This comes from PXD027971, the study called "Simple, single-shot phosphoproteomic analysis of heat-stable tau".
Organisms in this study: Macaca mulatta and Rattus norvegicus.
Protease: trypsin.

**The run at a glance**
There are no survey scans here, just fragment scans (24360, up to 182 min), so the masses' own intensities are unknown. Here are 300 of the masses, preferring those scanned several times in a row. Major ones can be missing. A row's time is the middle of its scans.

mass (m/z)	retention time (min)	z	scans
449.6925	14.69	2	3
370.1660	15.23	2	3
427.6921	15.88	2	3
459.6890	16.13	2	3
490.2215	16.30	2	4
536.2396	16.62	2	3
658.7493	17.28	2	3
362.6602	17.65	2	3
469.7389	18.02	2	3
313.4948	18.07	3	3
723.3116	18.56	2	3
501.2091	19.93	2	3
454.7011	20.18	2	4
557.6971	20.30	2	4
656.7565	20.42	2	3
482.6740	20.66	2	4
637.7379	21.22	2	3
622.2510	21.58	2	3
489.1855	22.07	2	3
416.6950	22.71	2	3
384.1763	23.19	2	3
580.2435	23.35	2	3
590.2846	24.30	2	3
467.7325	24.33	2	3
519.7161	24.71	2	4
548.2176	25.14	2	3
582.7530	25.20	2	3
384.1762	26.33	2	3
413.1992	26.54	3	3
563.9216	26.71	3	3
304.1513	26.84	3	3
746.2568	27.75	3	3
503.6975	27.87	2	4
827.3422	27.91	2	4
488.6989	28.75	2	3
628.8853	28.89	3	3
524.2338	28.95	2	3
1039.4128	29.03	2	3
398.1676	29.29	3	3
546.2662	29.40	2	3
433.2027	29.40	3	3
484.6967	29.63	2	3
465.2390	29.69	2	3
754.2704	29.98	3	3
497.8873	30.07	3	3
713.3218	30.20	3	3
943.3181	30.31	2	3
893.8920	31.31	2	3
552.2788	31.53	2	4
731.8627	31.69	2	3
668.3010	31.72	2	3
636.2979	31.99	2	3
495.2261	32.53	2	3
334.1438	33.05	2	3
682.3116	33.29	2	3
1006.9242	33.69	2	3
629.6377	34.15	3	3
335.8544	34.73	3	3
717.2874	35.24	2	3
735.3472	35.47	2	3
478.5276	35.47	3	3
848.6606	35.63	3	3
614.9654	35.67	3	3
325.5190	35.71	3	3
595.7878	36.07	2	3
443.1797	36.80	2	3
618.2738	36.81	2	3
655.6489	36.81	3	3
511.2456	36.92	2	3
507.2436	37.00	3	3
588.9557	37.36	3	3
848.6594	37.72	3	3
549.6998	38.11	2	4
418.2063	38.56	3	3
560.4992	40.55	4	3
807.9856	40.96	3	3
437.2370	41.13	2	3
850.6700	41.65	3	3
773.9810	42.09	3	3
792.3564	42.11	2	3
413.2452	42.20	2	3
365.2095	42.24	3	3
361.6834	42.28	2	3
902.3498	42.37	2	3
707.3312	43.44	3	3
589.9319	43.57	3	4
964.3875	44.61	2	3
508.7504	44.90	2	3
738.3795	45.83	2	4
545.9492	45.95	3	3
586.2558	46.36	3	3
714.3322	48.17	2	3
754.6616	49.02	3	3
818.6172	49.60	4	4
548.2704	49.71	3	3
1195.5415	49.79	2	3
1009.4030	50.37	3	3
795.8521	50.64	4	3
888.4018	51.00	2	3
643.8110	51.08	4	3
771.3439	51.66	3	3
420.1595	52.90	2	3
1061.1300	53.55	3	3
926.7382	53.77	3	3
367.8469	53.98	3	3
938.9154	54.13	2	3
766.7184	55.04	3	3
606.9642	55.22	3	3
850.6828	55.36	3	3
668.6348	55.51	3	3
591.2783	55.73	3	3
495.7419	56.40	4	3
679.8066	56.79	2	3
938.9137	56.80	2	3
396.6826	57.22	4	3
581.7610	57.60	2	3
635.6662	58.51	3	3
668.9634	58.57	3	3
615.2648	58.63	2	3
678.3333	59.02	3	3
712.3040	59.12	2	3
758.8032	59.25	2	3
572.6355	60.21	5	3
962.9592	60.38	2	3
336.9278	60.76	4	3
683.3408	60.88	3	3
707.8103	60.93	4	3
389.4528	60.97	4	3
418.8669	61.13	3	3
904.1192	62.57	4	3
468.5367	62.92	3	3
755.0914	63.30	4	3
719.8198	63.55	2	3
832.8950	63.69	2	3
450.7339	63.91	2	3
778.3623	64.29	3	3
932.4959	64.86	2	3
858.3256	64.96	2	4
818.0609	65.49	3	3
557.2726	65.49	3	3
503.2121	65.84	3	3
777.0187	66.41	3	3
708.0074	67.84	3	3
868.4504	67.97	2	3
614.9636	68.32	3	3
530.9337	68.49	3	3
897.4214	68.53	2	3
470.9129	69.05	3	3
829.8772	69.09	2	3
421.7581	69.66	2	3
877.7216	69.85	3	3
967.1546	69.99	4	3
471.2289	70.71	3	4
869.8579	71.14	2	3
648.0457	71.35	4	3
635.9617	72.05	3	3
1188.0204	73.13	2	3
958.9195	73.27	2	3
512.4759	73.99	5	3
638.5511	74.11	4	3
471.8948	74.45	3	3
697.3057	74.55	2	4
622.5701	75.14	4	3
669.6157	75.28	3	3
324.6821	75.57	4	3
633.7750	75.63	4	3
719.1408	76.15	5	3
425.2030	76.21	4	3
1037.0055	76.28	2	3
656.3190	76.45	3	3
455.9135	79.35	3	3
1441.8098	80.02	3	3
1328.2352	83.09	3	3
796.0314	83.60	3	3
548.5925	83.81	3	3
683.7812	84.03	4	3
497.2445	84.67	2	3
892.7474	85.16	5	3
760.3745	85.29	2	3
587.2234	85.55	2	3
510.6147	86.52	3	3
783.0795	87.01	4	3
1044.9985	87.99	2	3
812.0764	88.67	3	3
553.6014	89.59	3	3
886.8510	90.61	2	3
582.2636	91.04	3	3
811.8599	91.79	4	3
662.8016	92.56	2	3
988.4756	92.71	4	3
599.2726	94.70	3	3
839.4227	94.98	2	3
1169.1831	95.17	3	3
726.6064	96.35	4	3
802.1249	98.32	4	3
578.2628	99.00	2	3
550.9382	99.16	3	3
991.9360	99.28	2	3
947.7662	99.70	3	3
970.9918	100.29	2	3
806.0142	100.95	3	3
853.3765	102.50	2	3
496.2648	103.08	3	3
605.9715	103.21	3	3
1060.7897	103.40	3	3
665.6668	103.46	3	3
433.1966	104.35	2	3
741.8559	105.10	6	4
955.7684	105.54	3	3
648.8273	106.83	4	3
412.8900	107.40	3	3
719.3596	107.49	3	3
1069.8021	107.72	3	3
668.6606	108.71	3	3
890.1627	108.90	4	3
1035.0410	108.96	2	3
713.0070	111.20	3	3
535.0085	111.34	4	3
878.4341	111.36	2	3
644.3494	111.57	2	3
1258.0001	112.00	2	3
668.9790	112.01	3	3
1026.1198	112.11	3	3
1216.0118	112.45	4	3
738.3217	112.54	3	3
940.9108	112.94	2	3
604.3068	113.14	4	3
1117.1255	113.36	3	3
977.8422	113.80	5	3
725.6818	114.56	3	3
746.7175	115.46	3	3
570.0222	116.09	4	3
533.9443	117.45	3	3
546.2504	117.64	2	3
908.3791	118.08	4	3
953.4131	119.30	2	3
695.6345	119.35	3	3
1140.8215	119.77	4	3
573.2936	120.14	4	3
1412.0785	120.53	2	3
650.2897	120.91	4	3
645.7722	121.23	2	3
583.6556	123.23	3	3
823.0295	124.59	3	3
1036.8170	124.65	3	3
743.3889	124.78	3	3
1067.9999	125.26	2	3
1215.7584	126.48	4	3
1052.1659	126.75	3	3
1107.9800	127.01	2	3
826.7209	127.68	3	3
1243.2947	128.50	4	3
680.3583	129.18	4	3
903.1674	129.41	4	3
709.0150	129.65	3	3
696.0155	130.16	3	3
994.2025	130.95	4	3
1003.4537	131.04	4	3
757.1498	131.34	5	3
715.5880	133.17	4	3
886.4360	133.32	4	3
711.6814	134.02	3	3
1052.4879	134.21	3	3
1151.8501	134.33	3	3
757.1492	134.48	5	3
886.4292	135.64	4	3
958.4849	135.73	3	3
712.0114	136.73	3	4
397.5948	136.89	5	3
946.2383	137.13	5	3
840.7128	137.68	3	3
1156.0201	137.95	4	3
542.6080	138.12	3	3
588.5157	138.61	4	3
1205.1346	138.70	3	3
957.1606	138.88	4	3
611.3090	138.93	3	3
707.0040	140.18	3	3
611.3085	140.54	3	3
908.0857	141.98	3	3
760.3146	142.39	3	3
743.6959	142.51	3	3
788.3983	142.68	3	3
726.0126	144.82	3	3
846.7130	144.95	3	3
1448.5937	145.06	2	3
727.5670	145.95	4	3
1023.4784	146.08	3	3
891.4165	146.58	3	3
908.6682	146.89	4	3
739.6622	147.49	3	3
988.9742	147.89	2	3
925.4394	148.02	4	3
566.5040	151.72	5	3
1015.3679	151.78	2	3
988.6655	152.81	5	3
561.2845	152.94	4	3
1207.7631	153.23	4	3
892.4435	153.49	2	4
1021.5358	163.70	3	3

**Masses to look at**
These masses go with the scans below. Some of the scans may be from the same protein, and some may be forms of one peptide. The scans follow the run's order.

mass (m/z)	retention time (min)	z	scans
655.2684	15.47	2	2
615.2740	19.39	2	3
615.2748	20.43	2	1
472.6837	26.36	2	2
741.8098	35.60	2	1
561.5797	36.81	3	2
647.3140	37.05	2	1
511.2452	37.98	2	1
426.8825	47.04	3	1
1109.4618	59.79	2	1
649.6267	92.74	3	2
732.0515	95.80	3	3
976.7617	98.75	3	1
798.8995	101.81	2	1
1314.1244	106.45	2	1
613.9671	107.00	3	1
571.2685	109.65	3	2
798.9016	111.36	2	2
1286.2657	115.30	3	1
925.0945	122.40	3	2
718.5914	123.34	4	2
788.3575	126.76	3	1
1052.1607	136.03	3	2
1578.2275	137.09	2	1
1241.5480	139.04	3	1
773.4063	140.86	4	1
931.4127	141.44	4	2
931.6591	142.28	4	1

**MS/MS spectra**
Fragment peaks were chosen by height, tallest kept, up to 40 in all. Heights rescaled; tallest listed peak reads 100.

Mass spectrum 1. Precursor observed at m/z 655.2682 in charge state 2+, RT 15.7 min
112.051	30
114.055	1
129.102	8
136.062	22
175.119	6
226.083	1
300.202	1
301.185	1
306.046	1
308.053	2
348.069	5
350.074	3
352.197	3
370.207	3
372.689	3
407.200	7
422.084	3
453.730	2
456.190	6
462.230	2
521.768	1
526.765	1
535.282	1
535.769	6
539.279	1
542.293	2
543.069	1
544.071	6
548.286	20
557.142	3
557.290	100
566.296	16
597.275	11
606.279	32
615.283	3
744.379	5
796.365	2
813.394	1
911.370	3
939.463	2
Peak assignments:
| m/z | ion |
|---|---|
| 606.279 | precursor-H3PO4++ |
| 456.190 | y8-H3PO4++ |
| 175.119 | y1 |
| 744.379 | y7-H3PO4 |
| 370.207 | b4-H3PO4 |
| 911.370 | y8-H3PO4 |
| 372.689 | y7-H3PO4++ |
| 462.230 | y4 |
| 301.185 | b3 |
Likeliest peptide: ATKS[Phospho]GS[Phospho]RGTER
Confidence: fairly high
Other possibilities: none

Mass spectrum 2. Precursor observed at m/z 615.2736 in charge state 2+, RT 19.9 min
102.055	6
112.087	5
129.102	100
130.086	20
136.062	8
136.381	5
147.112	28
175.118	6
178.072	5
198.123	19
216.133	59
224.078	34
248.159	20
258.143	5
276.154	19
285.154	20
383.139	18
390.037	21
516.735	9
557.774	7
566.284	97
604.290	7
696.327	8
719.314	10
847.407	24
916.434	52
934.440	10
Peak assignments:
| m/z | ion |
|---|---|
| 129.102 | y1-H2O |
| 566.284 | precursor-H3PO4++ |
| 216.133 | internal-KS |
| 916.434 | y8-H2O |
| 147.112 | y1 |
| 847.407 | y7 |
| 130.086 | y1-NH3 |
| 285.154 | b3-H3PO4 |
| 198.123 | b2-H3PO4 |
| 276.154 | y2 |
| 934.440 | y8 |
| 719.314 | y6 |
| 604.290 | y5 |
| 102.055 | imm E |
| 258.143 | y2-H2O |
Likeliest peptide: S[Phospho]KSKDQAEEK
Confidence: low
Other possibilities: SKS[Phospho]KDQAEEK (very low)

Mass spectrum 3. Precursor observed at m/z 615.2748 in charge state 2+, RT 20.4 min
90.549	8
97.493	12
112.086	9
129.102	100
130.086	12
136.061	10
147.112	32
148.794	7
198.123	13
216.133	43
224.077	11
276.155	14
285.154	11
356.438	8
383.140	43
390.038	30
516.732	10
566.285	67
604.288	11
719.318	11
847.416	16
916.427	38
Peak assignments:
| m/z | ion |
|---|---|
| 129.102 | y1-H2O |
| 566.285 | precursor-H3PO4++ |
| 216.133 | b2 |
| 383.140 | b3 |
| 916.427 | y8-H3PO4 |
| 147.112 | y1 |
| 847.416 | y7 |
| 276.155 | y2 |
| 198.123 | b2-H2O |
| 130.086 | y1-NH3 |
| 285.154 | b3-H3PO4 |
| 719.318 | y6 |
| 604.288 | y5 |
Likeliest peptide: SKS[Phospho]KDQAEEK
Confidence: fairly high
Other possibilities: S[Phospho]KSKDQAEEK (very low)

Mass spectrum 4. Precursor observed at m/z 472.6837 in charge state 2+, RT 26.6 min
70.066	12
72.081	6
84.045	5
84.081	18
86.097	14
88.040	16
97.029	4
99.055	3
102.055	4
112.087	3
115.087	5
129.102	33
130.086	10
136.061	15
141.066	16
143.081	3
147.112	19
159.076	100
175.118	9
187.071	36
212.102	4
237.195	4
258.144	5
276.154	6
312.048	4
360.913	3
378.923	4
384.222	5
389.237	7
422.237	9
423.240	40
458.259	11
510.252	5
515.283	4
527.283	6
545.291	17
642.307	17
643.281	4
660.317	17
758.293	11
Peak assignments:
| m/z | ion |
|---|---|
| 159.076 | a2 |
| 187.071 | b2 |
| 129.102 | y1-H2O |
| 147.112 | y1 |
| 84.081 | imm K-NH3 |
| 660.317 | y6-H3PO4 |
| 545.291 | y5-H3PO4 |
| 88.040 | a1 |
| 86.097 | imm L/I |
| 458.259 | y4-H3PO4 |
| 758.293 | y6 |
| 130.086 | y1-NH3 |
| 389.237 | y3 |
| 276.154 | y2 |
| 84.045 | imm E-H2O |
| 258.144 | y2-H2O |
| 102.055 | imm E |
Likeliest peptide: DADSS[Phospho]IEK
Confidence: fairly high
Other possibilities: DADS[Phospho]SIEK (very low)

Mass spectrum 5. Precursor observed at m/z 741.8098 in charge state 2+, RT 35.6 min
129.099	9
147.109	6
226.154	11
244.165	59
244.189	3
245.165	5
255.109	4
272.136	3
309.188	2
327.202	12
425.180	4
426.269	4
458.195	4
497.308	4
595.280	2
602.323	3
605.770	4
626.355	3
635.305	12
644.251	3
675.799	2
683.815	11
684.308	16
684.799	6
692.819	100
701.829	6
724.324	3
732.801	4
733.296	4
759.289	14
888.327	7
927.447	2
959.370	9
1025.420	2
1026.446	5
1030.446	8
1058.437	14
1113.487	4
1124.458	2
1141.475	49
Peak assignments:
| m/z | ion |
|---|---|
| 692.819 | precursor-H3PO4++ |
| 244.165 | y2 |
| 1141.475 | b11-H3PO4 |
| 684.308 | y12++ |
| 1058.437 | b10 |
| 759.289 | b7 |
| 327.202 | y3-H3PO4 |
| 635.305 | y12-H3PO4++ |
| 226.154 | y2-H2O |
| 959.370 | b9 |
| 1030.446 | a10 |
| 888.327 | b8 |
| 425.180 | y3 |
| 497.308 | y5-H3PO4 |
| 733.296 | precursor-NH3++ |
| 732.801 | precursor-H2O++ |
| 1113.487 | y11-H3PO4 |
| 255.109 | b2-NH3 |
| 458.195 | b4 |
| 426.269 | y4-H3PO4 |
| 626.355 | y6-H3PO4 |
| 644.251 | b6 |
| 272.136 | b2 |
| 724.324 | y6 |
| 927.447 | y9-H3PO4 |
| 595.280 | y5 |
| 1025.420 | y9 |
Likeliest peptide: DRGEGEDEAVT[Phospho]PK
Confidence: high
Other possibilities: none

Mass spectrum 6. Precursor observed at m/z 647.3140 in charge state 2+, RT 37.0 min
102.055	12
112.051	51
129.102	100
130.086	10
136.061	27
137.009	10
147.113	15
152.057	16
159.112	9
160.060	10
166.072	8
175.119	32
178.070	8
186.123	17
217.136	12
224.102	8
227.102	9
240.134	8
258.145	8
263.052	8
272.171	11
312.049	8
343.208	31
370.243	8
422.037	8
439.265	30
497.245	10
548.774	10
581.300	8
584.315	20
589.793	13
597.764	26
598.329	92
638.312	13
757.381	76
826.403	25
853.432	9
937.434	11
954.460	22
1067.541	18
Peak assignments:
| m/z | ion |
|---|---|
| 598.329 | precursor-H3PO4++ |
| 757.381 | y7 |
| 175.119 | y1 |
| 343.208 | y3 |
| 439.265 | b4-H3PO4 |
| 826.403 | y8-H3PO4 |
| 954.460 | y9-H3PO4 |
| 1067.541 | y10-H3PO4 |
| 638.312 | precursor-H2O++ |
| 102.055 | imm E |
| 227.102 | internal-EP |
| 853.432 | b8-H3PO4 |
| 370.243 | b3 |
Likeliest peptide: KLQS[Phospho]PSTEPAR
Confidence: high
Other possibilities: none

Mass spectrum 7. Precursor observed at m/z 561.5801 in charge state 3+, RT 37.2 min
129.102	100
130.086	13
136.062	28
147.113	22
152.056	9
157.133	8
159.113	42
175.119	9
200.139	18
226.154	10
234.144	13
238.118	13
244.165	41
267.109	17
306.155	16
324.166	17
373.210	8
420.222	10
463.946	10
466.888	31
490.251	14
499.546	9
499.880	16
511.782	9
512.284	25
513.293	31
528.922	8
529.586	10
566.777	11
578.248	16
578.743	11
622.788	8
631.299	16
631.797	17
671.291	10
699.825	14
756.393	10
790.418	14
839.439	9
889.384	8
Peak assignments:
| m/z | ion |
|---|---|
| 129.102 | y1-H2O |
| 159.113 | a2 |
| 244.165 | y2 |
| 147.113 | y1 |
| 324.166 | b3 |
| 631.797 | y11-H3PO4++ iso1 |
| 631.299 | y11-H3PO4++ |
| 306.155 | b3-H2O |
| 699.825 | y12-H3PO4++ |
| 130.086 | y1-NH3 |
| 566.777 | y10-H3PO4++ |
| 226.154 | y2-H2O |
| 671.291 | b12-H3PO4++ |
| 499.546 | y12+++ |
| 528.922 | precursor-H3PO4+++ |
Likeliest peptide: SVHESGQNNRYS[Phospho]PK
Confidence: medium
Other possibilities: SVHES[Phospho]GQNNRYSPK (very low)

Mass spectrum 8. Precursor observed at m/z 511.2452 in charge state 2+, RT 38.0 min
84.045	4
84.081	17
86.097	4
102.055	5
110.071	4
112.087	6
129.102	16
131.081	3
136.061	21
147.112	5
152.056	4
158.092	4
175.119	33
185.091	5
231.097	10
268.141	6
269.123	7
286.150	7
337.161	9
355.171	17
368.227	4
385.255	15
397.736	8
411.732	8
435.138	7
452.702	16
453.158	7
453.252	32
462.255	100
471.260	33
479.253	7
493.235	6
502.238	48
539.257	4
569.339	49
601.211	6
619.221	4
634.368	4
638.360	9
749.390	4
Peak assignments:
| m/z | ion |
|---|---|
| 462.255 | precursor-H3PO4++ |
| 569.339 | y5 |
| 502.238 | precursor-H2O++ |
| 175.119 | y1 |
| 355.171 | b3-H3PO4 |
| 385.255 | y3 |
| 638.360 | y6-H3PO4 |
| 397.736 | y7-H3PO4++ |
| 435.138 | b3-H2O |
| 286.150 | b2 |
| 269.123 | b2-NH3 |
| 268.141 | b2-H2O |
| 112.087 | imm R-NH3 |
| 185.091 | internal-PS |
| 102.055 | a1 |
| 368.227 | y3-NH3 |
| 86.097 | imm L/I |
| 84.045 | imm E-H2O |
| 539.257 | b5-H3PO4 |
| 158.092 | y1-NH3 |
| 749.390 | b7-H3PO4 |
| 619.221 | b5-H2O |
Likeliest peptide: ERS[Phospho]PSPLR
Confidence: high
Other possibilities: none

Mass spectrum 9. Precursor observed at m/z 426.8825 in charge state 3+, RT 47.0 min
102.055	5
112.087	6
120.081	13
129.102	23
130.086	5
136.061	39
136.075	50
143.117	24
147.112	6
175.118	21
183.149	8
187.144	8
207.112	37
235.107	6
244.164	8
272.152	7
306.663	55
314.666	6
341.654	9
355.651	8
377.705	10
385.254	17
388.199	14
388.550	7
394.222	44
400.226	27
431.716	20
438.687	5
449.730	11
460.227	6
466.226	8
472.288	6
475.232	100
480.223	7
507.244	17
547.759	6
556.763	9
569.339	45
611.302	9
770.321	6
Compared with scan 8, this peptide measures about 257.15 Da heavier. Recurring here: that scan's y1, y3 and y5.
Peak assignments:
| m/z | ion |
|---|---|
| 306.663 | b5-H3PO4++ |
| 569.339 | y5 |
| 394.222 | precursor-H3PO4+++ |
| 175.118 | y1 |
| 385.254 | y3 |
| 355.651 | b5++ |
| 272.152 | b4++ |
| 472.288 | y4 |
| 112.087 | imm R-NH3 |
| 438.687 | b7-H2O++ |
| 102.055 | imm E |
Likeliest peptide: TRERS[Phospho]PSPLR
Confidence: high
Other possibilities: none

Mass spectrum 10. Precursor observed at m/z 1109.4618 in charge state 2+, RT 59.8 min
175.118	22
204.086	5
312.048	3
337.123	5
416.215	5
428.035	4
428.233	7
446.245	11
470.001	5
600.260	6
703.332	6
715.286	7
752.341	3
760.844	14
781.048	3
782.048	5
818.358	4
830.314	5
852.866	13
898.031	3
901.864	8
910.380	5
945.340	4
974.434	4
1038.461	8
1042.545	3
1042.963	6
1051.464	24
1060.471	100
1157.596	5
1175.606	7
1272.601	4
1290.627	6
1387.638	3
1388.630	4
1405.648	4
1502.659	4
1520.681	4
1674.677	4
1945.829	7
Peak assignments:
| m/z | ion |
|---|---|
| 1060.471 | precursor-H3PO4++ |
| 175.118 | y1 |
| 760.844 | y13++ |
| 852.866 | y15-H3PO4++ |
| 446.245 | y3 |
| 901.864 | y15++ |
| 428.233 | y3-H2O |
| 1945.829 | b18-H3PO4 |
| 715.286 | b7-H3PO4 |
| 1175.606 | y10 |
| 600.260 | b6-H3PO4 |
| 703.332 | y12++ |
| 1290.627 | y11 |
| 830.314 | b8-H3PO4 |
| 1157.596 | y10-H2O |
| 416.215 | b4 |
| 910.380 | y16-H3PO4++ |
| 1502.659 | y13-H2O |
| 945.340 | b9-H3PO4 |
| 1520.681 | y13 |
| 1405.648 | y12 |
| 974.434 | y17-H3PO4++ |
| 1388.630 | y12-NH3 |
| 818.358 | y14++ |
| 1272.601 | y11-H2O |
| 1674.677 | b16-H3PO4 |
| 752.341 | y13-NH3++ |
| 1387.638 | y12-H2O |
Likeliest peptide: TAKDS[Phospho]DDDDDVTVTVDRDR
Confidence: high
Other possibilities: none

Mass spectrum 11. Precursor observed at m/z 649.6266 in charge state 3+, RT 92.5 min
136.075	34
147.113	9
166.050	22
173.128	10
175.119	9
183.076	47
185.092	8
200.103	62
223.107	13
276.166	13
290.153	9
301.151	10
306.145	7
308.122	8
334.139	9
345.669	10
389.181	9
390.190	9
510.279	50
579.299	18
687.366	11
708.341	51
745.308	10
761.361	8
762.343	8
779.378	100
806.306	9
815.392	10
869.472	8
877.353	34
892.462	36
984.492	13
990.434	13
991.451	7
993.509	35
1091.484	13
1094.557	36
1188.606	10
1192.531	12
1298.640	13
Peak assignments:
| m/z | ion |
|---|---|
| 779.378 | y7-H3PO4 |
| 200.103 | b2 |
| 708.341 | y6-H3PO4 |
| 510.279 | y4 |
| 183.076 | b2-NH3 |
| 892.462 | y8-H3PO4 |
| 1094.557 | y10-H3PO4 |
| 993.509 | y9-H3PO4 |
| 877.353 | y7 |
| 136.075 | imm Y |
| 579.299 | y5-H3PO4 |
| 990.434 | y8 |
| 276.166 | y2 |
| 1091.484 | y9 |
| 1298.640 | y12-H3PO4 |
| 1192.531 | y10 |
| 301.151 | b3 |
| 290.153 | y5-H3PO4++ |
| 806.306 | y6 |
| 390.190 | y7-H3PO4++ |
| 175.119 | y1 |
| 308.122 | internal-SYG |
| 306.145 | internal-GFT |
Likeliest peptide: AQTSYGFTTLAES[Phospho]PHTR
Confidence: high
Other possibilities: none

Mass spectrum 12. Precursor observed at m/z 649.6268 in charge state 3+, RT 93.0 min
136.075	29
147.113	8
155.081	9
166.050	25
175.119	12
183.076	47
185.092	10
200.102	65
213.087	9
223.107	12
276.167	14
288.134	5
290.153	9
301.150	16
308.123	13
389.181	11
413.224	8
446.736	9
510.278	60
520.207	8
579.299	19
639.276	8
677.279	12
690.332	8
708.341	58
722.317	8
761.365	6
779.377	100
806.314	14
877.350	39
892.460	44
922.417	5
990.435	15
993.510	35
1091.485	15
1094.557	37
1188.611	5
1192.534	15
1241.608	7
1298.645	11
The same precursor as scan 11. The peaks in common include scan 11's y1, y2, y4, y6, y7, y8, y9 and y10.
Peak assignments:
| m/z | ion |
|---|---|
| 779.377 | y7-H3PO4 |
| 200.102 | b2 |
| 510.278 | y4 |
| 708.341 | y6-H3PO4 |
| 183.076 | b2-NH3 |
| 892.460 | y8-H3PO4 |
| 877.350 | y7 |
| 1094.557 | y10-H3PO4 |
| 993.510 | y9-H3PO4 |
| 136.075 | imm Y |
| 579.299 | y5-H3PO4 |
| 301.150 | b3 |
| 990.435 | y8 |
| 1192.534 | y10 |
| 1091.485 | y9 |
| 276.167 | y2 |
| 806.314 | y6 |
| 308.123 | internal-SYG |
| 175.119 | y1 |
| 677.279 | y5 |
| 1298.645 | y12-H3PO4 |
| 446.736 | y8-H3PO4++ |
| 290.153 | y5-H3PO4++ |
| 413.224 | y3 |
| 1241.608 | y11-H3PO4 |
Likeliest peptide: AQTSYGFTTLAES[Phospho]PHTR
Confidence: high
Other possibilities: none

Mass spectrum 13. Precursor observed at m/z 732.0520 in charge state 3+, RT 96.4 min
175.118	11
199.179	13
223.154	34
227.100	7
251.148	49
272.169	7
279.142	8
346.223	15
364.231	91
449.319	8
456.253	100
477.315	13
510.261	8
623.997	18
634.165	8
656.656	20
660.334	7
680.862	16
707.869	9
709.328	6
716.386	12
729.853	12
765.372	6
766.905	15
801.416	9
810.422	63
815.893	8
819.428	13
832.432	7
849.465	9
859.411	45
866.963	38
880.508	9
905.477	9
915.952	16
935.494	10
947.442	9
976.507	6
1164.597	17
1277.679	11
Peak assignments:
| m/z | ion |
|---|---|
| 456.253 | y4 |
| 364.231 | b3 |
| 810.422 | y16-H3PO4++ |
| 251.148 | internal-IH |
| 859.411 | y16++ |
| 866.963 | y17-H3PO4++ |
| 223.154 | internal-IH-CO |
| 656.656 | y18+++ |
| 680.862 | y13-H3PO4++ |
| 915.952 | y17++ |
| 766.905 | y15-H3PO4++ |
| 346.223 | b3-H2O |
| 477.315 | b4 |
| 199.179 | a2 |
| 716.386 | y14-H3PO4++ |
| 729.853 | y13++ |
| 175.118 | y1 |
| 935.494 | y18-H3PO4++ |
| 947.442 | y8 |
| 849.465 | y8-H3PO4 |
| 815.893 | y15++ |
| 449.319 | a4 |
| 227.100 | internal-PE |
| 765.372 | y14++ |
Likeliest peptide: LIHLSTAPEATLPARS[Phospho]PPSR
Confidence: fairly high
Other possibilities: none

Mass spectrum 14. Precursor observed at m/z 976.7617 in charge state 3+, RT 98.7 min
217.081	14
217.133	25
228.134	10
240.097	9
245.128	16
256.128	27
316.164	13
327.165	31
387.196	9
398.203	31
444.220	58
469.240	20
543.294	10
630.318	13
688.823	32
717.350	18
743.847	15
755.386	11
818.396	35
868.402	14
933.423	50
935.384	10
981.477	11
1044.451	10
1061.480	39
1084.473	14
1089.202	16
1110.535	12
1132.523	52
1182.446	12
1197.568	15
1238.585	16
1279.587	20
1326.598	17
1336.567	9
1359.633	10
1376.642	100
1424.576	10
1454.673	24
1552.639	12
Peak assignments:
| m/z | ion |
|---|---|
| 1376.642 | y13 |
| 444.220 | y4 |
| 1132.523 | y11 |
| 933.423 | y9 |
| 1061.480 | y10 |
| 818.396 | y8 |
| 688.823 | y13++ |
| 217.133 | internal-PF-CO |
| 1454.673 | b13-H3PO4 |
| 1279.587 | y12 |
| 717.350 | y7 |
| 1326.598 | b12-H3PO4 |
| 245.128 | internal-PF |
| 743.847 | y14-H2O++ |
| 1197.568 | b11-H3PO4 |
| 217.081 | b2 |
| 868.402 | b8-H3PO4 |
| 1084.473 | b10-H3PO4 |
| 316.164 | internal-PFA |
| 630.318 | y6 |
| 1552.639 | b13 |
| 1182.446 | b10 |
| 543.294 | y5 |
| 1044.451 | y10-NH3 |
| 1424.576 | b12 |
| 387.196 | y3 |
Likeliest peptide: SEPVKEES[Phospho]SELEQPFAQDTSSVGPDR
Confidence: medium
Other possibilities: SEPVKEESS[Phospho]ELEQPFAQDTSSVGPDR (very low); S[Phospho]EPVKEESSELEQPFAQDTSSVGPDR (very low)

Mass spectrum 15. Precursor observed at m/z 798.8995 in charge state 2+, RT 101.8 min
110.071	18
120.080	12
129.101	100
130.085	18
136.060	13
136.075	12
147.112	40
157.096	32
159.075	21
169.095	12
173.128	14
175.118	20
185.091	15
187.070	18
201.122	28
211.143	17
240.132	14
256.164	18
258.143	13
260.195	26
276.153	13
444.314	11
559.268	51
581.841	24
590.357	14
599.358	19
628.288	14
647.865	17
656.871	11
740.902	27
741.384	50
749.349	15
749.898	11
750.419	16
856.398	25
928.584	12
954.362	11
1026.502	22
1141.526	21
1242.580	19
Compared with scan 4, the neutral mass is about 652.43 Da heavier. Shared peaks include scan 4's b2 and y1. Shifted by that mass: that scan's y2 to 928.584 (y8 here).
Peak assignments:
| m/z | ion |
|---|---|
| 129.101 | y1-H2O |
| 741.384 | y13++ |
| 147.112 | y1 |
| 260.195 | y2 |
| 159.075 | a2 |
| 599.358 | y11-H3PO4++ |
| 187.070 | b2 |
| 130.085 | y1-NH3 |
| 928.584 | y8 |
| 444.314 | y4 |
| 656.871 | y12-H3PO4++ |
| 749.898 | precursor-H3PO4++ |
Likeliest peptide: DADS[Phospho]SIEKQVALLK
Confidence: low
Other possibilities: DADSS[Phospho]IEKQVALLK (low)

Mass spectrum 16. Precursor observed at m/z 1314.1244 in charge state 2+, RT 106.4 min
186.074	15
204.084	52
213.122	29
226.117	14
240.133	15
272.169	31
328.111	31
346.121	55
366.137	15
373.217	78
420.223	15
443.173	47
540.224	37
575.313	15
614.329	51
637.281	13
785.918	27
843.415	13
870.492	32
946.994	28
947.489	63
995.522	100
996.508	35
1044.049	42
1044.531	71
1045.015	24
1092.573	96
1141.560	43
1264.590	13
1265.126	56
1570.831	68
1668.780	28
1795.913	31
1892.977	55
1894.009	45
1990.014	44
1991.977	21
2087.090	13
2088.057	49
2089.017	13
Peak assignments:
| m/z | ion |
|---|---|
| 995.522 | y19-H3PO4++ |
| 1092.573 | y21-H3PO4++ |
| 373.217 | y3 |
| 1570.831 | y15-H3PO4 |
| 947.489 | y18-H3PO4++ iso1 |
| 1265.126 | precursor-H3PO4++ |
| 346.121 | b3 |
| 1892.977 | y18-H3PO4 |
| 443.173 | b4 |
| 1990.014 | y19-H3PO4 |
| 1141.560 | y21++ |
| 1044.049 | y20-H3PO4++ |
| 540.224 | b5 |
| 870.492 | y8 |
| 328.111 | b3-H2O |
| 272.169 | y2 |
| 1795.913 | y17-H3PO4 |
| 1668.780 | y15 |
| 946.994 | y18-H3PO4++ |
| 785.918 | y15-H3PO4++ |
| 420.223 | internal-PPPQ |
| 226.117 | internal-PQ |
| 2087.090 | y20-H3PO4 |
| 637.281 | b6 |
Likeliest peptide: [Acetyl]-SSEPPPPPQPPTHQAS[Phospho]VGLLDTPR
Confidence: fairly high
Other possibilities: [Acetyl]-SSEPPPPPQPPT[Phospho]HQASVGLLDTPR (very low)

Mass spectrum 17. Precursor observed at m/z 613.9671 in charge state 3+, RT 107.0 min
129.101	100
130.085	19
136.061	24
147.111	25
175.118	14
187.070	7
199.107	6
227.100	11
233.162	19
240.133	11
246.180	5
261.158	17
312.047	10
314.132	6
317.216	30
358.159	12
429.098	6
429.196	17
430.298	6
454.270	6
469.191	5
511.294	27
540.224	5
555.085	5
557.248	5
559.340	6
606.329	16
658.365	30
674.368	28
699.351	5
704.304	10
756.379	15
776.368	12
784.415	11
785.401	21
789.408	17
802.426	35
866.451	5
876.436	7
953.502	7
Peak assignments:
| m/z | ion |
|---|---|
| 129.101 | y1-H2O |
| 317.216 | y3 |
| 658.365 | y6 |
| 511.294 | y5 |
| 147.111 | y1 |
| 130.085 | y1-NH3 |
| 789.408 | y7 |
| 953.502 | b9-H3PO4 |
| 876.436 | y8 |
| 454.270 | y4 |
| 866.451 | b8-H3PO4 |
Likeliest peptide: KIQQLS[Phospho]EGSMFGHGLK
Confidence: fairly high
Other possibilities: KIQQLSEGS[Phospho]MFGHGLK (very low)

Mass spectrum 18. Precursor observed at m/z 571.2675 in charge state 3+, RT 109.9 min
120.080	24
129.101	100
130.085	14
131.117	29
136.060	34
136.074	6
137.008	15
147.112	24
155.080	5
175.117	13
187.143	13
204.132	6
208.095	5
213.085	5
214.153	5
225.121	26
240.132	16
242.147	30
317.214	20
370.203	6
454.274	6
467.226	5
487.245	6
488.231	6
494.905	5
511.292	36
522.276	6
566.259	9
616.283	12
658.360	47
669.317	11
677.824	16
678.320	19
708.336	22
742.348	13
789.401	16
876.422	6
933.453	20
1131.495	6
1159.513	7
Compared with scan 17, the neutral mass is about 128.10 Da lighter. The peaks in common include that scan's y1, y3, y4, y5, y6, y7 and y8.
Peak assignments:
| m/z | ion |
|---|---|
| 129.101 | y1-H2O |
| 658.360 | y6 |
| 511.292 | y5 |
| 242.147 | b2 |
| 225.121 | b2-NH3 |
| 120.080 | imm F |
| 147.112 | y1 |
| 317.214 | y3 |
| 933.453 | y9 |
| 789.401 | y7 |
| 130.085 | y1-NH3 |
| 566.259 | y11-H3PO4++ |
| 876.422 | y8 |
| 1131.495 | y11-H3PO4 |
| 370.203 | b3 |
| 454.274 | y4 |
| 467.226 | y9++ |
| 214.153 | a2 |
Likeliest peptide: IQQLS[Phospho]EGSMFGHGLK
Confidence: high
Other possibilities: none

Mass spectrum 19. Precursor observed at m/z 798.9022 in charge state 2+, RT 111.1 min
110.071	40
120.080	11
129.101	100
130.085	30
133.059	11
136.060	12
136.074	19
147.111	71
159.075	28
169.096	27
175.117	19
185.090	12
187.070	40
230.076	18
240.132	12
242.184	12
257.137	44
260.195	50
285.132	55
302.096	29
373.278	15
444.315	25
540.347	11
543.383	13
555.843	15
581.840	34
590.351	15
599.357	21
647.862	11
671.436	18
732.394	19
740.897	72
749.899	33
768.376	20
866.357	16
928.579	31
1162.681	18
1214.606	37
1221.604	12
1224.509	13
Against scan 4, this peptide measures about 652.44 Da heavier. Recurring here: scan 4's b2 and y1. Shifted by that mass: that scan's y2 to 928.579 (y8 here).
Peak assignments:
| m/z | ion |
|---|---|
| 129.101 | y1-H2O |
| 147.111 | y1 |
| 260.195 | y2 |
| 187.070 | b2 |
| 749.899 | precursor-H3PO4++ |
| 928.579 | y8 |
| 130.085 | y1-NH3 |
| 302.096 | b3 |
| 159.075 | a2 |
| 444.315 | y4 |
| 599.357 | y11-H3PO4++ |
| 671.436 | y6 |
| 373.278 | y3 |
| 555.843 | y10-H3PO4++ |
| 543.383 | y5 |
| 1224.509 | b11 |
| 242.184 | y2-H2O |
Likeliest peptide: DADSS[Phospho]IEKQVALLK
Confidence: medium
Other possibilities: DADS[Phospho]SIEKQVALLK (very low)

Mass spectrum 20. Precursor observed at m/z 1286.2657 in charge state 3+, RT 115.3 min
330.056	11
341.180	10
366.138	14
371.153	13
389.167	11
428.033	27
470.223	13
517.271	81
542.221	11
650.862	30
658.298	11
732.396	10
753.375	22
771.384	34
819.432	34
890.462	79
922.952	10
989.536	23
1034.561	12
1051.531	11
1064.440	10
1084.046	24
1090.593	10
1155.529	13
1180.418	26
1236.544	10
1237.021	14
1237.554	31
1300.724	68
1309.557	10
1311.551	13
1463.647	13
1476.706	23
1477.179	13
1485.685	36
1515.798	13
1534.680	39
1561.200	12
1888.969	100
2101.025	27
Peak assignments:
| m/z | ion |
|---|---|
| 1888.969 | y18 |
| 517.271 | y5 |
| 890.462 | y9 |
| 1300.724 | y13 |
| 1534.680 | y29++ |
| 1485.685 | y29-H3PO4++ |
| 819.432 | y8 |
| 771.384 | b8-H2O |
| 650.862 | y13++ |
| 2101.025 | y20 |
| 989.536 | y10 |
| 1477.179 | y28-H2O++ |
| 371.153 | b4-H2O |
| 470.223 | b5-H2O |
| 1515.798 | y15 |
| 389.167 | b4 |
| 658.298 | b7-H2O |
| 732.396 | y7 |
| 1090.593 | y11 |
Likeliest peptide: TAESVTSLPS[Phospho]QNN[Deamidated]GTTSPDPFESQPLTVASSKPSSAR
Confidence: low
Other possibilities: TAESVTSLPS[Phospho]QN[Deamidated]NGTTSPDPFESQPLTVASSKPSSAR (very low); TAESVTSLPSQNNGTTS[Phospho]PDPFESQPLTVASSKPSSAR isolated at M+1 (very low)

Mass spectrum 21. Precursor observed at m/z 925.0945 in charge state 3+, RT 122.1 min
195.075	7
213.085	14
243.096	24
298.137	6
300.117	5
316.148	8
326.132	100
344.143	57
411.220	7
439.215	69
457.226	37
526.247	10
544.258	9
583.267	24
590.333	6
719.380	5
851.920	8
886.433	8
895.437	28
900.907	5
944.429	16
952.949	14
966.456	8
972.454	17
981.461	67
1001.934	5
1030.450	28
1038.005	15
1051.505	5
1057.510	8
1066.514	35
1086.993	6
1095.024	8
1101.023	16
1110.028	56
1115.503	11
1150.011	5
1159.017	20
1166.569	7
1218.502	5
Peak assignments:
| m/z | ion |
|---|---|
| 326.132 | b3-H2O |
| 439.215 | b4-H2O |
| 981.461 | y22-H3PO4++ |
| 344.143 | b3 |
| 1110.028 | y25-H3PO4++ |
| 457.226 | b4 |
| 1066.514 | y24-H3PO4++ |
| 895.437 | y20-H3PO4++ |
| 1030.450 | b11 |
| 583.267 | b6-H2O |
| 243.096 | b2 |
| 1159.017 | y25++ |
| 944.429 | y20++ |
| 1038.005 | y23-H3PO4++ |
| 952.949 | y21-H3PO4++ |
| 1115.503 | y24++ |
| 526.247 | b5-H2O |
| 544.258 | b5 |
| 851.920 | y19-H3PO4++ |
| 316.148 | a3 |
| 1166.569 | y26-H3PO4++ |
| 590.333 | y5 |
| 1086.993 | y23++ |
| 1001.934 | y21++ |
| 719.380 | y6 |
| 1150.011 | y25-H2O++ |
| 1218.502 | y11 |
| 900.907 | y19++ |
Likeliest peptide: [Acetyl]-AETLSGLGDSGAAGAAALSSASS[Phospho]ETGTRR
Confidence: very low
Other possibilities: [Acetyl]-AETLSGLGDSGAAGAAALSSAS[Phospho]SETGTRR (very low); [Acetyl]-AETLSGLGDSGAAGAAALSS[Phospho]ASSETGTRR (very low); [Acetyl]-AETLSGLGDSGAAGAAALS[Phospho]SASSETGTRR (very low)

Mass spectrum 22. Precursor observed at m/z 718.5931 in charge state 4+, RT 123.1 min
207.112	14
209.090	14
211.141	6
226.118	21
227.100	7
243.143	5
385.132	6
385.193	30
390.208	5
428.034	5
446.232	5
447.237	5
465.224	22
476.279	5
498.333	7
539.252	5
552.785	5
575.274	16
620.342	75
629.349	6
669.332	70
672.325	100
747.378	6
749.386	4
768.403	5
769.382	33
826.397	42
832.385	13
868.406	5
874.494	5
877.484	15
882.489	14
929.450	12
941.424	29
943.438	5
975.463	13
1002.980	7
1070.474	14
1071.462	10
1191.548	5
Peak assignments:
| m/z | ion |
|---|---|
| 672.325 | y6 |
| 826.397 | y8 |
| 769.382 | y7 |
| 385.193 | y7++ |
| 941.424 | y9 |
| 465.224 | b9-H3PO4++ |
| 226.118 | b2-NH3 |
| 575.274 | y5 |
| 209.090 | internal-PE-H2O |
| 1070.474 | y10 |
| 227.100 | internal-PE |
| 1002.980 | b19-H3PO4++ |
| 747.378 | b14-H3PO4++ |
| 211.141 | internal-PL |
| 446.232 | y4 |
| 243.143 | b2 |
| 390.208 | b3 |
Likeliest peptide: NKFGS[Phospho]ADNIAHLKDPLEDGPPEEAAR
Confidence: fairly high
Other possibilities: none

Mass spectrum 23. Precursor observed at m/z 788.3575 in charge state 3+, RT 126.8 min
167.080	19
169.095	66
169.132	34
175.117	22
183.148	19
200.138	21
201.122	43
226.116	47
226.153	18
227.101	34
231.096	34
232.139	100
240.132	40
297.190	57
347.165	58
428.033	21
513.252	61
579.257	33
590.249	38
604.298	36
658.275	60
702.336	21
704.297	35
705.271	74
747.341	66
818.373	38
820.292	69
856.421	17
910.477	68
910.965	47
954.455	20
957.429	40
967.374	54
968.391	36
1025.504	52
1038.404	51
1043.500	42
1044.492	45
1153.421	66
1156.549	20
Peak assignments:
| m/z | ion |
|---|---|
| 747.341 | y6-H3PO4 |
| 1025.504 | b11 |
| 175.117 | y1 |
| 954.455 | b10 |
Likeliest peptide: ADPAQAADTLALNHQM[Oxidation]VT[Phospho]QDR isolated at M+1
Confidence: low
Other possibilities: none

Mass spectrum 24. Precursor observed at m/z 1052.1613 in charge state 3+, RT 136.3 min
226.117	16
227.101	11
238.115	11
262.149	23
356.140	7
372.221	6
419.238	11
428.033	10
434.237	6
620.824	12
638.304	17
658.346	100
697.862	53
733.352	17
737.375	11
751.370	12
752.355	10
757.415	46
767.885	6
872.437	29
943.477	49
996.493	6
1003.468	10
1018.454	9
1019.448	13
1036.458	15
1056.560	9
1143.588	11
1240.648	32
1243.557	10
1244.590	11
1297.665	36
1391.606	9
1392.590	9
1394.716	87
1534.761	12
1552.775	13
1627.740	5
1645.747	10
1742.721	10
Peak assignments:
| m/z | ion |
|---|---|
| 658.346 | y6 |
| 1394.716 | y14 |
| 697.862 | y14++ |
| 943.477 | y9 |
| 757.415 | y7 |
| 1297.665 | y13 |
| 1240.648 | y12 |
| 872.437 | y8 |
| 262.149 | y2 |
| 733.352 | b7-H2O |
| 1036.458 | b10-H3PO4 |
| 1552.775 | y16 |
| 1534.761 | y16-H2O |
| 620.824 | y12++ |
| 751.370 | b7 |
| 227.101 | internal-PE |
| 1143.588 | y11 |
| 1742.721 | b16-H2O |
| 1056.560 | y10 |
| 1391.606 | b13-H3PO4 |
| 356.140 | internal-PEE |
| 767.885 | y16-H2O++ |
Likeliest peptide: ENGHVTISES[Phospho]PEELGTPGPSLADVPGLESR
Confidence: medium
Other possibilities: ENGHVTIS[Phospho]ESPEELGTPGPSLADVPGLESR (very low)

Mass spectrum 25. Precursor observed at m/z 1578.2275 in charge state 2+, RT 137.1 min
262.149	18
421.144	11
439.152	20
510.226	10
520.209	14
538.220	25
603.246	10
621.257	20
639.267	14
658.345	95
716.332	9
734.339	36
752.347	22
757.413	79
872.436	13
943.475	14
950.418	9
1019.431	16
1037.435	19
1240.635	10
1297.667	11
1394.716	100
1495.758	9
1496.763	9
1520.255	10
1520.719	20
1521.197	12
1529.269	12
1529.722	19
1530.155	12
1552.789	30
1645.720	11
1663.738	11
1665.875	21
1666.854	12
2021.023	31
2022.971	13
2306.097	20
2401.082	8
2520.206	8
Peak assignments:
| m/z | ion |
|---|---|
| 1394.716 | y14 |
| 658.345 | y6 |
| 757.413 | y7 |
| 734.339 | b7-H3PO4 |
| 2021.023 | y20 |
| 1552.789 | y16 |
| 538.220 | b5 |
| 1665.875 | y17 |
| 2306.097 | y23-H2O |
| 439.152 | b4 |
| 621.257 | b6-H3PO4 |
| 1037.435 | b10-H3PO4 |
| 262.149 | y2 |
| 943.475 | y9 |
| 520.209 | b5-H2O |
| 872.436 | y8 |
| 1297.667 | y13 |
| 421.144 | b4-H2O |
| 1663.738 | b16-H3PO4 |
| 1240.635 | y12 |
| 510.226 | a5 |
| 1496.763 | y15 iso1 |
| 950.418 | b9-H3PO4 |
| 1495.758 | y15 |
| 2520.206 | y25-H3PO4 |
Likeliest peptide: EN[Deamidated]GHVT[Phospho]ISESPEELGTPGPSLADVPGLESR
Confidence: fairly high
Other possibilities: none

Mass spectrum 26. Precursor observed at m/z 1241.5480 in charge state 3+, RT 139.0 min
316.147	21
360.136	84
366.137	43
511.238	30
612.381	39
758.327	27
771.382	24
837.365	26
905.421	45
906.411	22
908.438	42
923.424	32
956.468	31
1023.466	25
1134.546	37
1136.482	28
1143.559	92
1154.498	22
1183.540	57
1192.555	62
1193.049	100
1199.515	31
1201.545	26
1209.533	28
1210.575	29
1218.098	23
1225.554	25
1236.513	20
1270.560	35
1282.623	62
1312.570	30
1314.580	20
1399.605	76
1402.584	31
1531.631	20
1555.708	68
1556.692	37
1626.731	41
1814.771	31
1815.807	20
Peak assignments:
| m/z | ion |
|---|---|
| 1399.605 | y13 |
| 1555.708 | y15 |
| 908.438 | y8 |
| 1626.731 | y16 |
| 1270.560 | b13-H2O |
| 923.424 | b10-H3PO4 |
| 1402.584 | b14-NH3 |
| 1814.771 | y18 |
| 1199.515 | b12-H2O |
| 1312.570 | y12 |
| 1136.482 | y10-H2O |
| 837.365 | b9-NH3 |
| 1225.554 | y11 |
| 1023.466 | y9 |
| 771.382 | y7 |
| 1154.498 | y10 |
| 1531.631 | b15-NH3 |
Likeliest peptide: EPGSGAARQS[Phospho]PVAMETASTGMAGVSSAMDHTFSTTSK
Confidence: medium
Other possibilities: EPGS[Phospho]GAARQSPVAMETASTGMAGVSSAMDHTFSTTSK (very low)

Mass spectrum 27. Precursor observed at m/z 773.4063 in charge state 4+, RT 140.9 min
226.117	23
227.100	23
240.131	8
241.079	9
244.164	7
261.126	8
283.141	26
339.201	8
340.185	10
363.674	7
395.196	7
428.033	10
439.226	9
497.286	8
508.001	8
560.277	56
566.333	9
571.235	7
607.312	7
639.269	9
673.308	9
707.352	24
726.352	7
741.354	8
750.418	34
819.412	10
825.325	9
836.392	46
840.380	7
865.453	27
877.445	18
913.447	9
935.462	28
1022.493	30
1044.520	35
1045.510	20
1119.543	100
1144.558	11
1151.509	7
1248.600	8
Peak assignments:
| m/z | ion |
|---|---|
| 1119.543 | y10 |
| 560.277 | y10++ |
| 836.392 | y7 |
| 1044.520 | b9 |
| 750.418 | b13++ |
| 1022.493 | y9 |
| 935.462 | y8 |
| 865.453 | b15++ |
| 707.352 | y6 |
| 226.117 | internal-PQ |
| 227.100 | internal-EP |
| 340.185 | internal-IEP |
| 566.333 | b5 |
| 1248.600 | y11 |
| 339.201 | internal-PQI |
Likeliest peptide: RAPQITT[Phospho]PVKITLTEIEPSVETTTQEK
Confidence: medium
Other possibilities: RAPQIT[Phospho]TPVKITLTEIEPSVETTTQEK (very low)

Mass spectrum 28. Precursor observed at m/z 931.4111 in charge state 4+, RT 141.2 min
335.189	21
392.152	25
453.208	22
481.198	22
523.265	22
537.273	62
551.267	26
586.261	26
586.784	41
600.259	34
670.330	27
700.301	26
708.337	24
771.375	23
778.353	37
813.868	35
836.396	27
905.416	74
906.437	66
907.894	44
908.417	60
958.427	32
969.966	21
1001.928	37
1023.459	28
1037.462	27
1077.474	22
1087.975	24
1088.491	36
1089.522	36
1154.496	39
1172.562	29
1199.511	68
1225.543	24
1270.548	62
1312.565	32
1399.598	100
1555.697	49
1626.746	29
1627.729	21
Peak assignments:
| m/z | ion |
|---|---|
| 1399.598 | y13 |
| 1199.511 | b12-H2O |
| 1270.548 | b13-H2O |
| 1555.697 | y15 |
| 907.894 | y18++ |
| 1154.496 | y10 |
| 1001.928 | y20++ |
| 778.353 | y15++ |
| 813.868 | y16++ |
| 600.259 | b12-H2O++ |
| 958.427 | y19++ |
| 1312.565 | y12 |
| 1626.746 | y16 |
| 1023.459 | y9 |
| 836.396 | b9-H2O |
| 670.330 | y6 |
| 1037.462 | y21++ |
| 700.301 | y13++ |
| 708.337 | b8-H2O |
| 1087.975 | y22++ |
| 1225.543 | y11 |
| 771.375 | y7 |
| 523.265 | y5 |
| 481.198 | b6-H2O |
| 1627.729 | y33-H3PO4++ |
| 335.189 | y3 |
Likeliest peptide: EPGSGAARQS[Phospho]PVAMETASTGMAGVSSAMDHTFSTTSK
Confidence: medium
Other possibilities: EPGS[Phospho]GAARQSPVAMETASTGMAGVSSAMDHTFSTTSK (very low)

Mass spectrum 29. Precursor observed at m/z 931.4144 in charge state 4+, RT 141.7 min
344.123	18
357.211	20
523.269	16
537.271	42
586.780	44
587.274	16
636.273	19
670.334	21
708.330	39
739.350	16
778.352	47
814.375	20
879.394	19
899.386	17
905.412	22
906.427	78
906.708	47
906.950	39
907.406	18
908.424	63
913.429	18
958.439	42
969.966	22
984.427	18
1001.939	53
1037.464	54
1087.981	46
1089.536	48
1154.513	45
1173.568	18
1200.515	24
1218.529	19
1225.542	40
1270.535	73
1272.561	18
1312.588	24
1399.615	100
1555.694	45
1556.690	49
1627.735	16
Peak assignments:
| m/z | ion |
|---|---|
| 1399.615 | y13 |
| 1270.535 | b13-H2O |
| 1037.464 | y21++ |
| 1001.939 | y20++ |
| 1556.690 | y15 iso1 |
| 778.352 | y15++ |
| 1087.981 | y22++ |
| 1154.513 | y10 |
| 1555.694 | y15 |
| 958.439 | y19++ |
| 1225.542 | y11 |
| 708.330 | b8-H2O |
| 1312.588 | y12 |
| 1200.515 | b12-NH3 |
| 670.334 | y6 |
| 879.394 | y17++ |
| 636.273 | b13-NH3++ |
| 899.386 | y18-NH3++ |
| 523.269 | y5 |
| 1627.735 | y33-H3PO4++ |
Likeliest peptide: EPGSGAARQS[Phospho]PVAMETASTGMAGVSSAMDHTFSTTSK
Confidence: fairly high
Other possibilities: none

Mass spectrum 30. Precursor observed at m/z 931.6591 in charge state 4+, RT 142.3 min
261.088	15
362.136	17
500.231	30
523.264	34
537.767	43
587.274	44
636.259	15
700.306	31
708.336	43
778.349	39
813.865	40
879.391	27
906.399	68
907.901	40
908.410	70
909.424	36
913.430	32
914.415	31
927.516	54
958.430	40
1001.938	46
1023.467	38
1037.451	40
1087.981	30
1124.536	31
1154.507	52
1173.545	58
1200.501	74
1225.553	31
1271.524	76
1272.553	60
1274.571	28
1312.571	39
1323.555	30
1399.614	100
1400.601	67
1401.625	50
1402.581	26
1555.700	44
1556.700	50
Peak assignments:
| m/z | ion |
|---|---|
| 1399.614 | y13 |
| 1271.524 | b13-NH3 |
| 1200.501 | b12-NH3 |
| 908.410 | y18++ iso1 |
| 1154.507 | y10 |
| 1556.700 | y15 iso1 |
| 1001.938 | y20++ |
| 1555.700 | y15 |
| 708.336 | b8-H2O |
| 907.901 | y18++ |
| 1037.451 | y21++ |
| 813.865 | y16++ |
| 958.430 | y19++ |
| 1312.571 | y12 |
| 778.349 | y15++ |
| 1023.467 | y9 |
| 523.264 | y5 |
| 1225.553 | y11 |
| 700.306 | y13++ |
| 1087.981 | y22++ |
| 500.231 | y14+++ |
| 879.391 | y17++ |
| 1402.581 | b14-NH3 |
| 362.136 | internal-MET |
| 261.088 | internal-ME |
| 636.259 | b13-NH3++ |
Likeliest peptide: EPGSGAARQS[Phospho]PVAMETASTGMAGVSSAMDHTFSTTSK isolated at M+1
Confidence: medium
Other possibilities: EPGS[Phospho]GAARQSPVAMETASTGMAGVSSAMDHTFSTTSK isolated at M+1 (very low); EPGS[Phospho]GAARQ[Deamidated]SPVAMETASTGMAGVSSAMDHTFSTTSK (very low)

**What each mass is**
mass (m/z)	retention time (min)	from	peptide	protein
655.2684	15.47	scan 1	ATKS[Phospho]GS[Phospho]RGTER	Scaffold attachment factor B1 isoform 2 (H9FY80)
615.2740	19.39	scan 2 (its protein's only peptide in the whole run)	S[Phospho]KSKDQAEEK (site uncertain)	SRSF4 (rests on one peptide)
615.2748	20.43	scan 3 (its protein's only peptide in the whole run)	SKS[Phospho]KDQAEEK (site uncertain)	SRSF4 (rests on one peptide)
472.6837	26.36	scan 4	DADSS[Phospho]IEK (site uncertain)	Tac1
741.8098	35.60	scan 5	DRGEGEDEAVT[Phospho]PK	RTN1
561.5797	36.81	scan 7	SVHESGQNNRYS[Phospho]PK (site uncertain)	PPP1R9A
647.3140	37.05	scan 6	KLQS[Phospho]PSTEPAR	HDGFRP2
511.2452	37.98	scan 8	ERS[Phospho]PSPLR	CARHSP1
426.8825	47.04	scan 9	TRERS[Phospho]PSPLR	CARHSP1
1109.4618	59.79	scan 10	TAKDS[Phospho]DDDDDVTVTVDRDR	Stx1a
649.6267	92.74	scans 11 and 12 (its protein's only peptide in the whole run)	AQTSYGFTTLAES[Phospho]PHTR	C2CD4C (rests on one peptide)
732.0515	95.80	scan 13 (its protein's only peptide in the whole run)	LIHLSTAPEATLPARS[Phospho]PPSR	ADGRB1 (rests on one peptide)
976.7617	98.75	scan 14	SEPVKEES[Phospho]SELEQPFAQDTSSVGPDR (site uncertain)	Scaffold attachment factor B1 isoform 2 (H9FY80)
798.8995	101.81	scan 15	DADS[Phospho]SIEKQVALLK (site uncertain)	Tac1
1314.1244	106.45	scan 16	[Acetyl]-SSEPPPPPQPPTHQAS[Phospho]VGLLDTPR (site uncertain)	CARHSP1
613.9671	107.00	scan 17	KIQQLS[Phospho]EGSMFGHGLK (site uncertain)	TMCC2
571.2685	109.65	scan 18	IQQLS[Phospho]EGSMFGHGLK	TMCC2
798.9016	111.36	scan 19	DADSS[Phospho]IEKQVALLK (site uncertain)	Tac1
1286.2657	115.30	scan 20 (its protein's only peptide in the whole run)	TAESVTSLPS[Phospho]QNN[Deamidated]GTTSPDPFESQPLTVASSKPSSAR (uncertain)	EPN2, if the peptide is right (rests on one peptide)
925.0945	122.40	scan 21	[Acetyl]-AETLSGLGDSGAAGAAALSSASS[Phospho]ETGTRR (site uncertain)	Scaffold attachment factor B1 isoform 2 (H9FY80)
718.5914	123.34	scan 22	NKFGS[Phospho]ADNIAHLKDPLEDGPPEEAAR	TMCC2
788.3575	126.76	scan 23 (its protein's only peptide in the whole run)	ADPAQAADTLALNHQM[Oxidation]VT[Phospho]QDR isolated at M+1 (only a guess)	RAD52, if the peptide is right (rests on one peptide)
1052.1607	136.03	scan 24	ENGHVTISES[Phospho]PEELGTPGPSLADVPGLESR (site uncertain)	RTN1
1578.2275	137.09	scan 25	EN[Deamidated]GHVT[Phospho]ISESPEELGTPGPSLADVPGLESR	RTN1
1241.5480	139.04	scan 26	EPGSGAARQS[Phospho]PVAMETASTGMAGVSSAMDHTFSTTSK (site uncertain)	RTN1
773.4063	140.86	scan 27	RAPQITT[Phospho]PVKITLTEIEPSVETTTQEK (site uncertain)	RTN1
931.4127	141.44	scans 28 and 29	EPGSGAARQS[Phospho]PVAMETASTGMAGVSSAMDHTFSTTSK	RTN1
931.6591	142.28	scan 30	EPGSGAARQS[Phospho]PVAMETASTGMAGVSSAMDHTFSTTSK isolated at M+1 (modification uncertain)	RTN1

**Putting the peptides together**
- Scans 1, 14 and 21: 3 peptides of Scaffold attachment factor B1 isoform 2 (H9FY80). These scans cover residues 2-30, 227-252 and 552-562 of its 916 residues.
- Scans 4, 15 and 19: 2 peptides of Protachykinin-1 (Tac1, P06767, Rattus norvegicus). These scans cover residues 72-85 of its 130 residues.
- Scans 5, 24, 25, 26, 27, 28, 29 and 30: 4 peptides of Reticulon (RTN1, I2CY00). These scans cover residues 24-36, 62-98, 130-159 and 273-299 of its 776 residues.
- Scans 8, 9 and 16: 3 peptides of Calcium-regulated heat-stable protein 1 (CARHSP1, F7F6H6). These scans cover residues 2-35 of its 147 residues.
- Scans 17, 18 and 22: 3 peptides of Transmembrane and coiled-coil domain family 2 (TMCC2, F7BGZ1). These scans cover residues 70-85 and 435-460 of its 710 residues.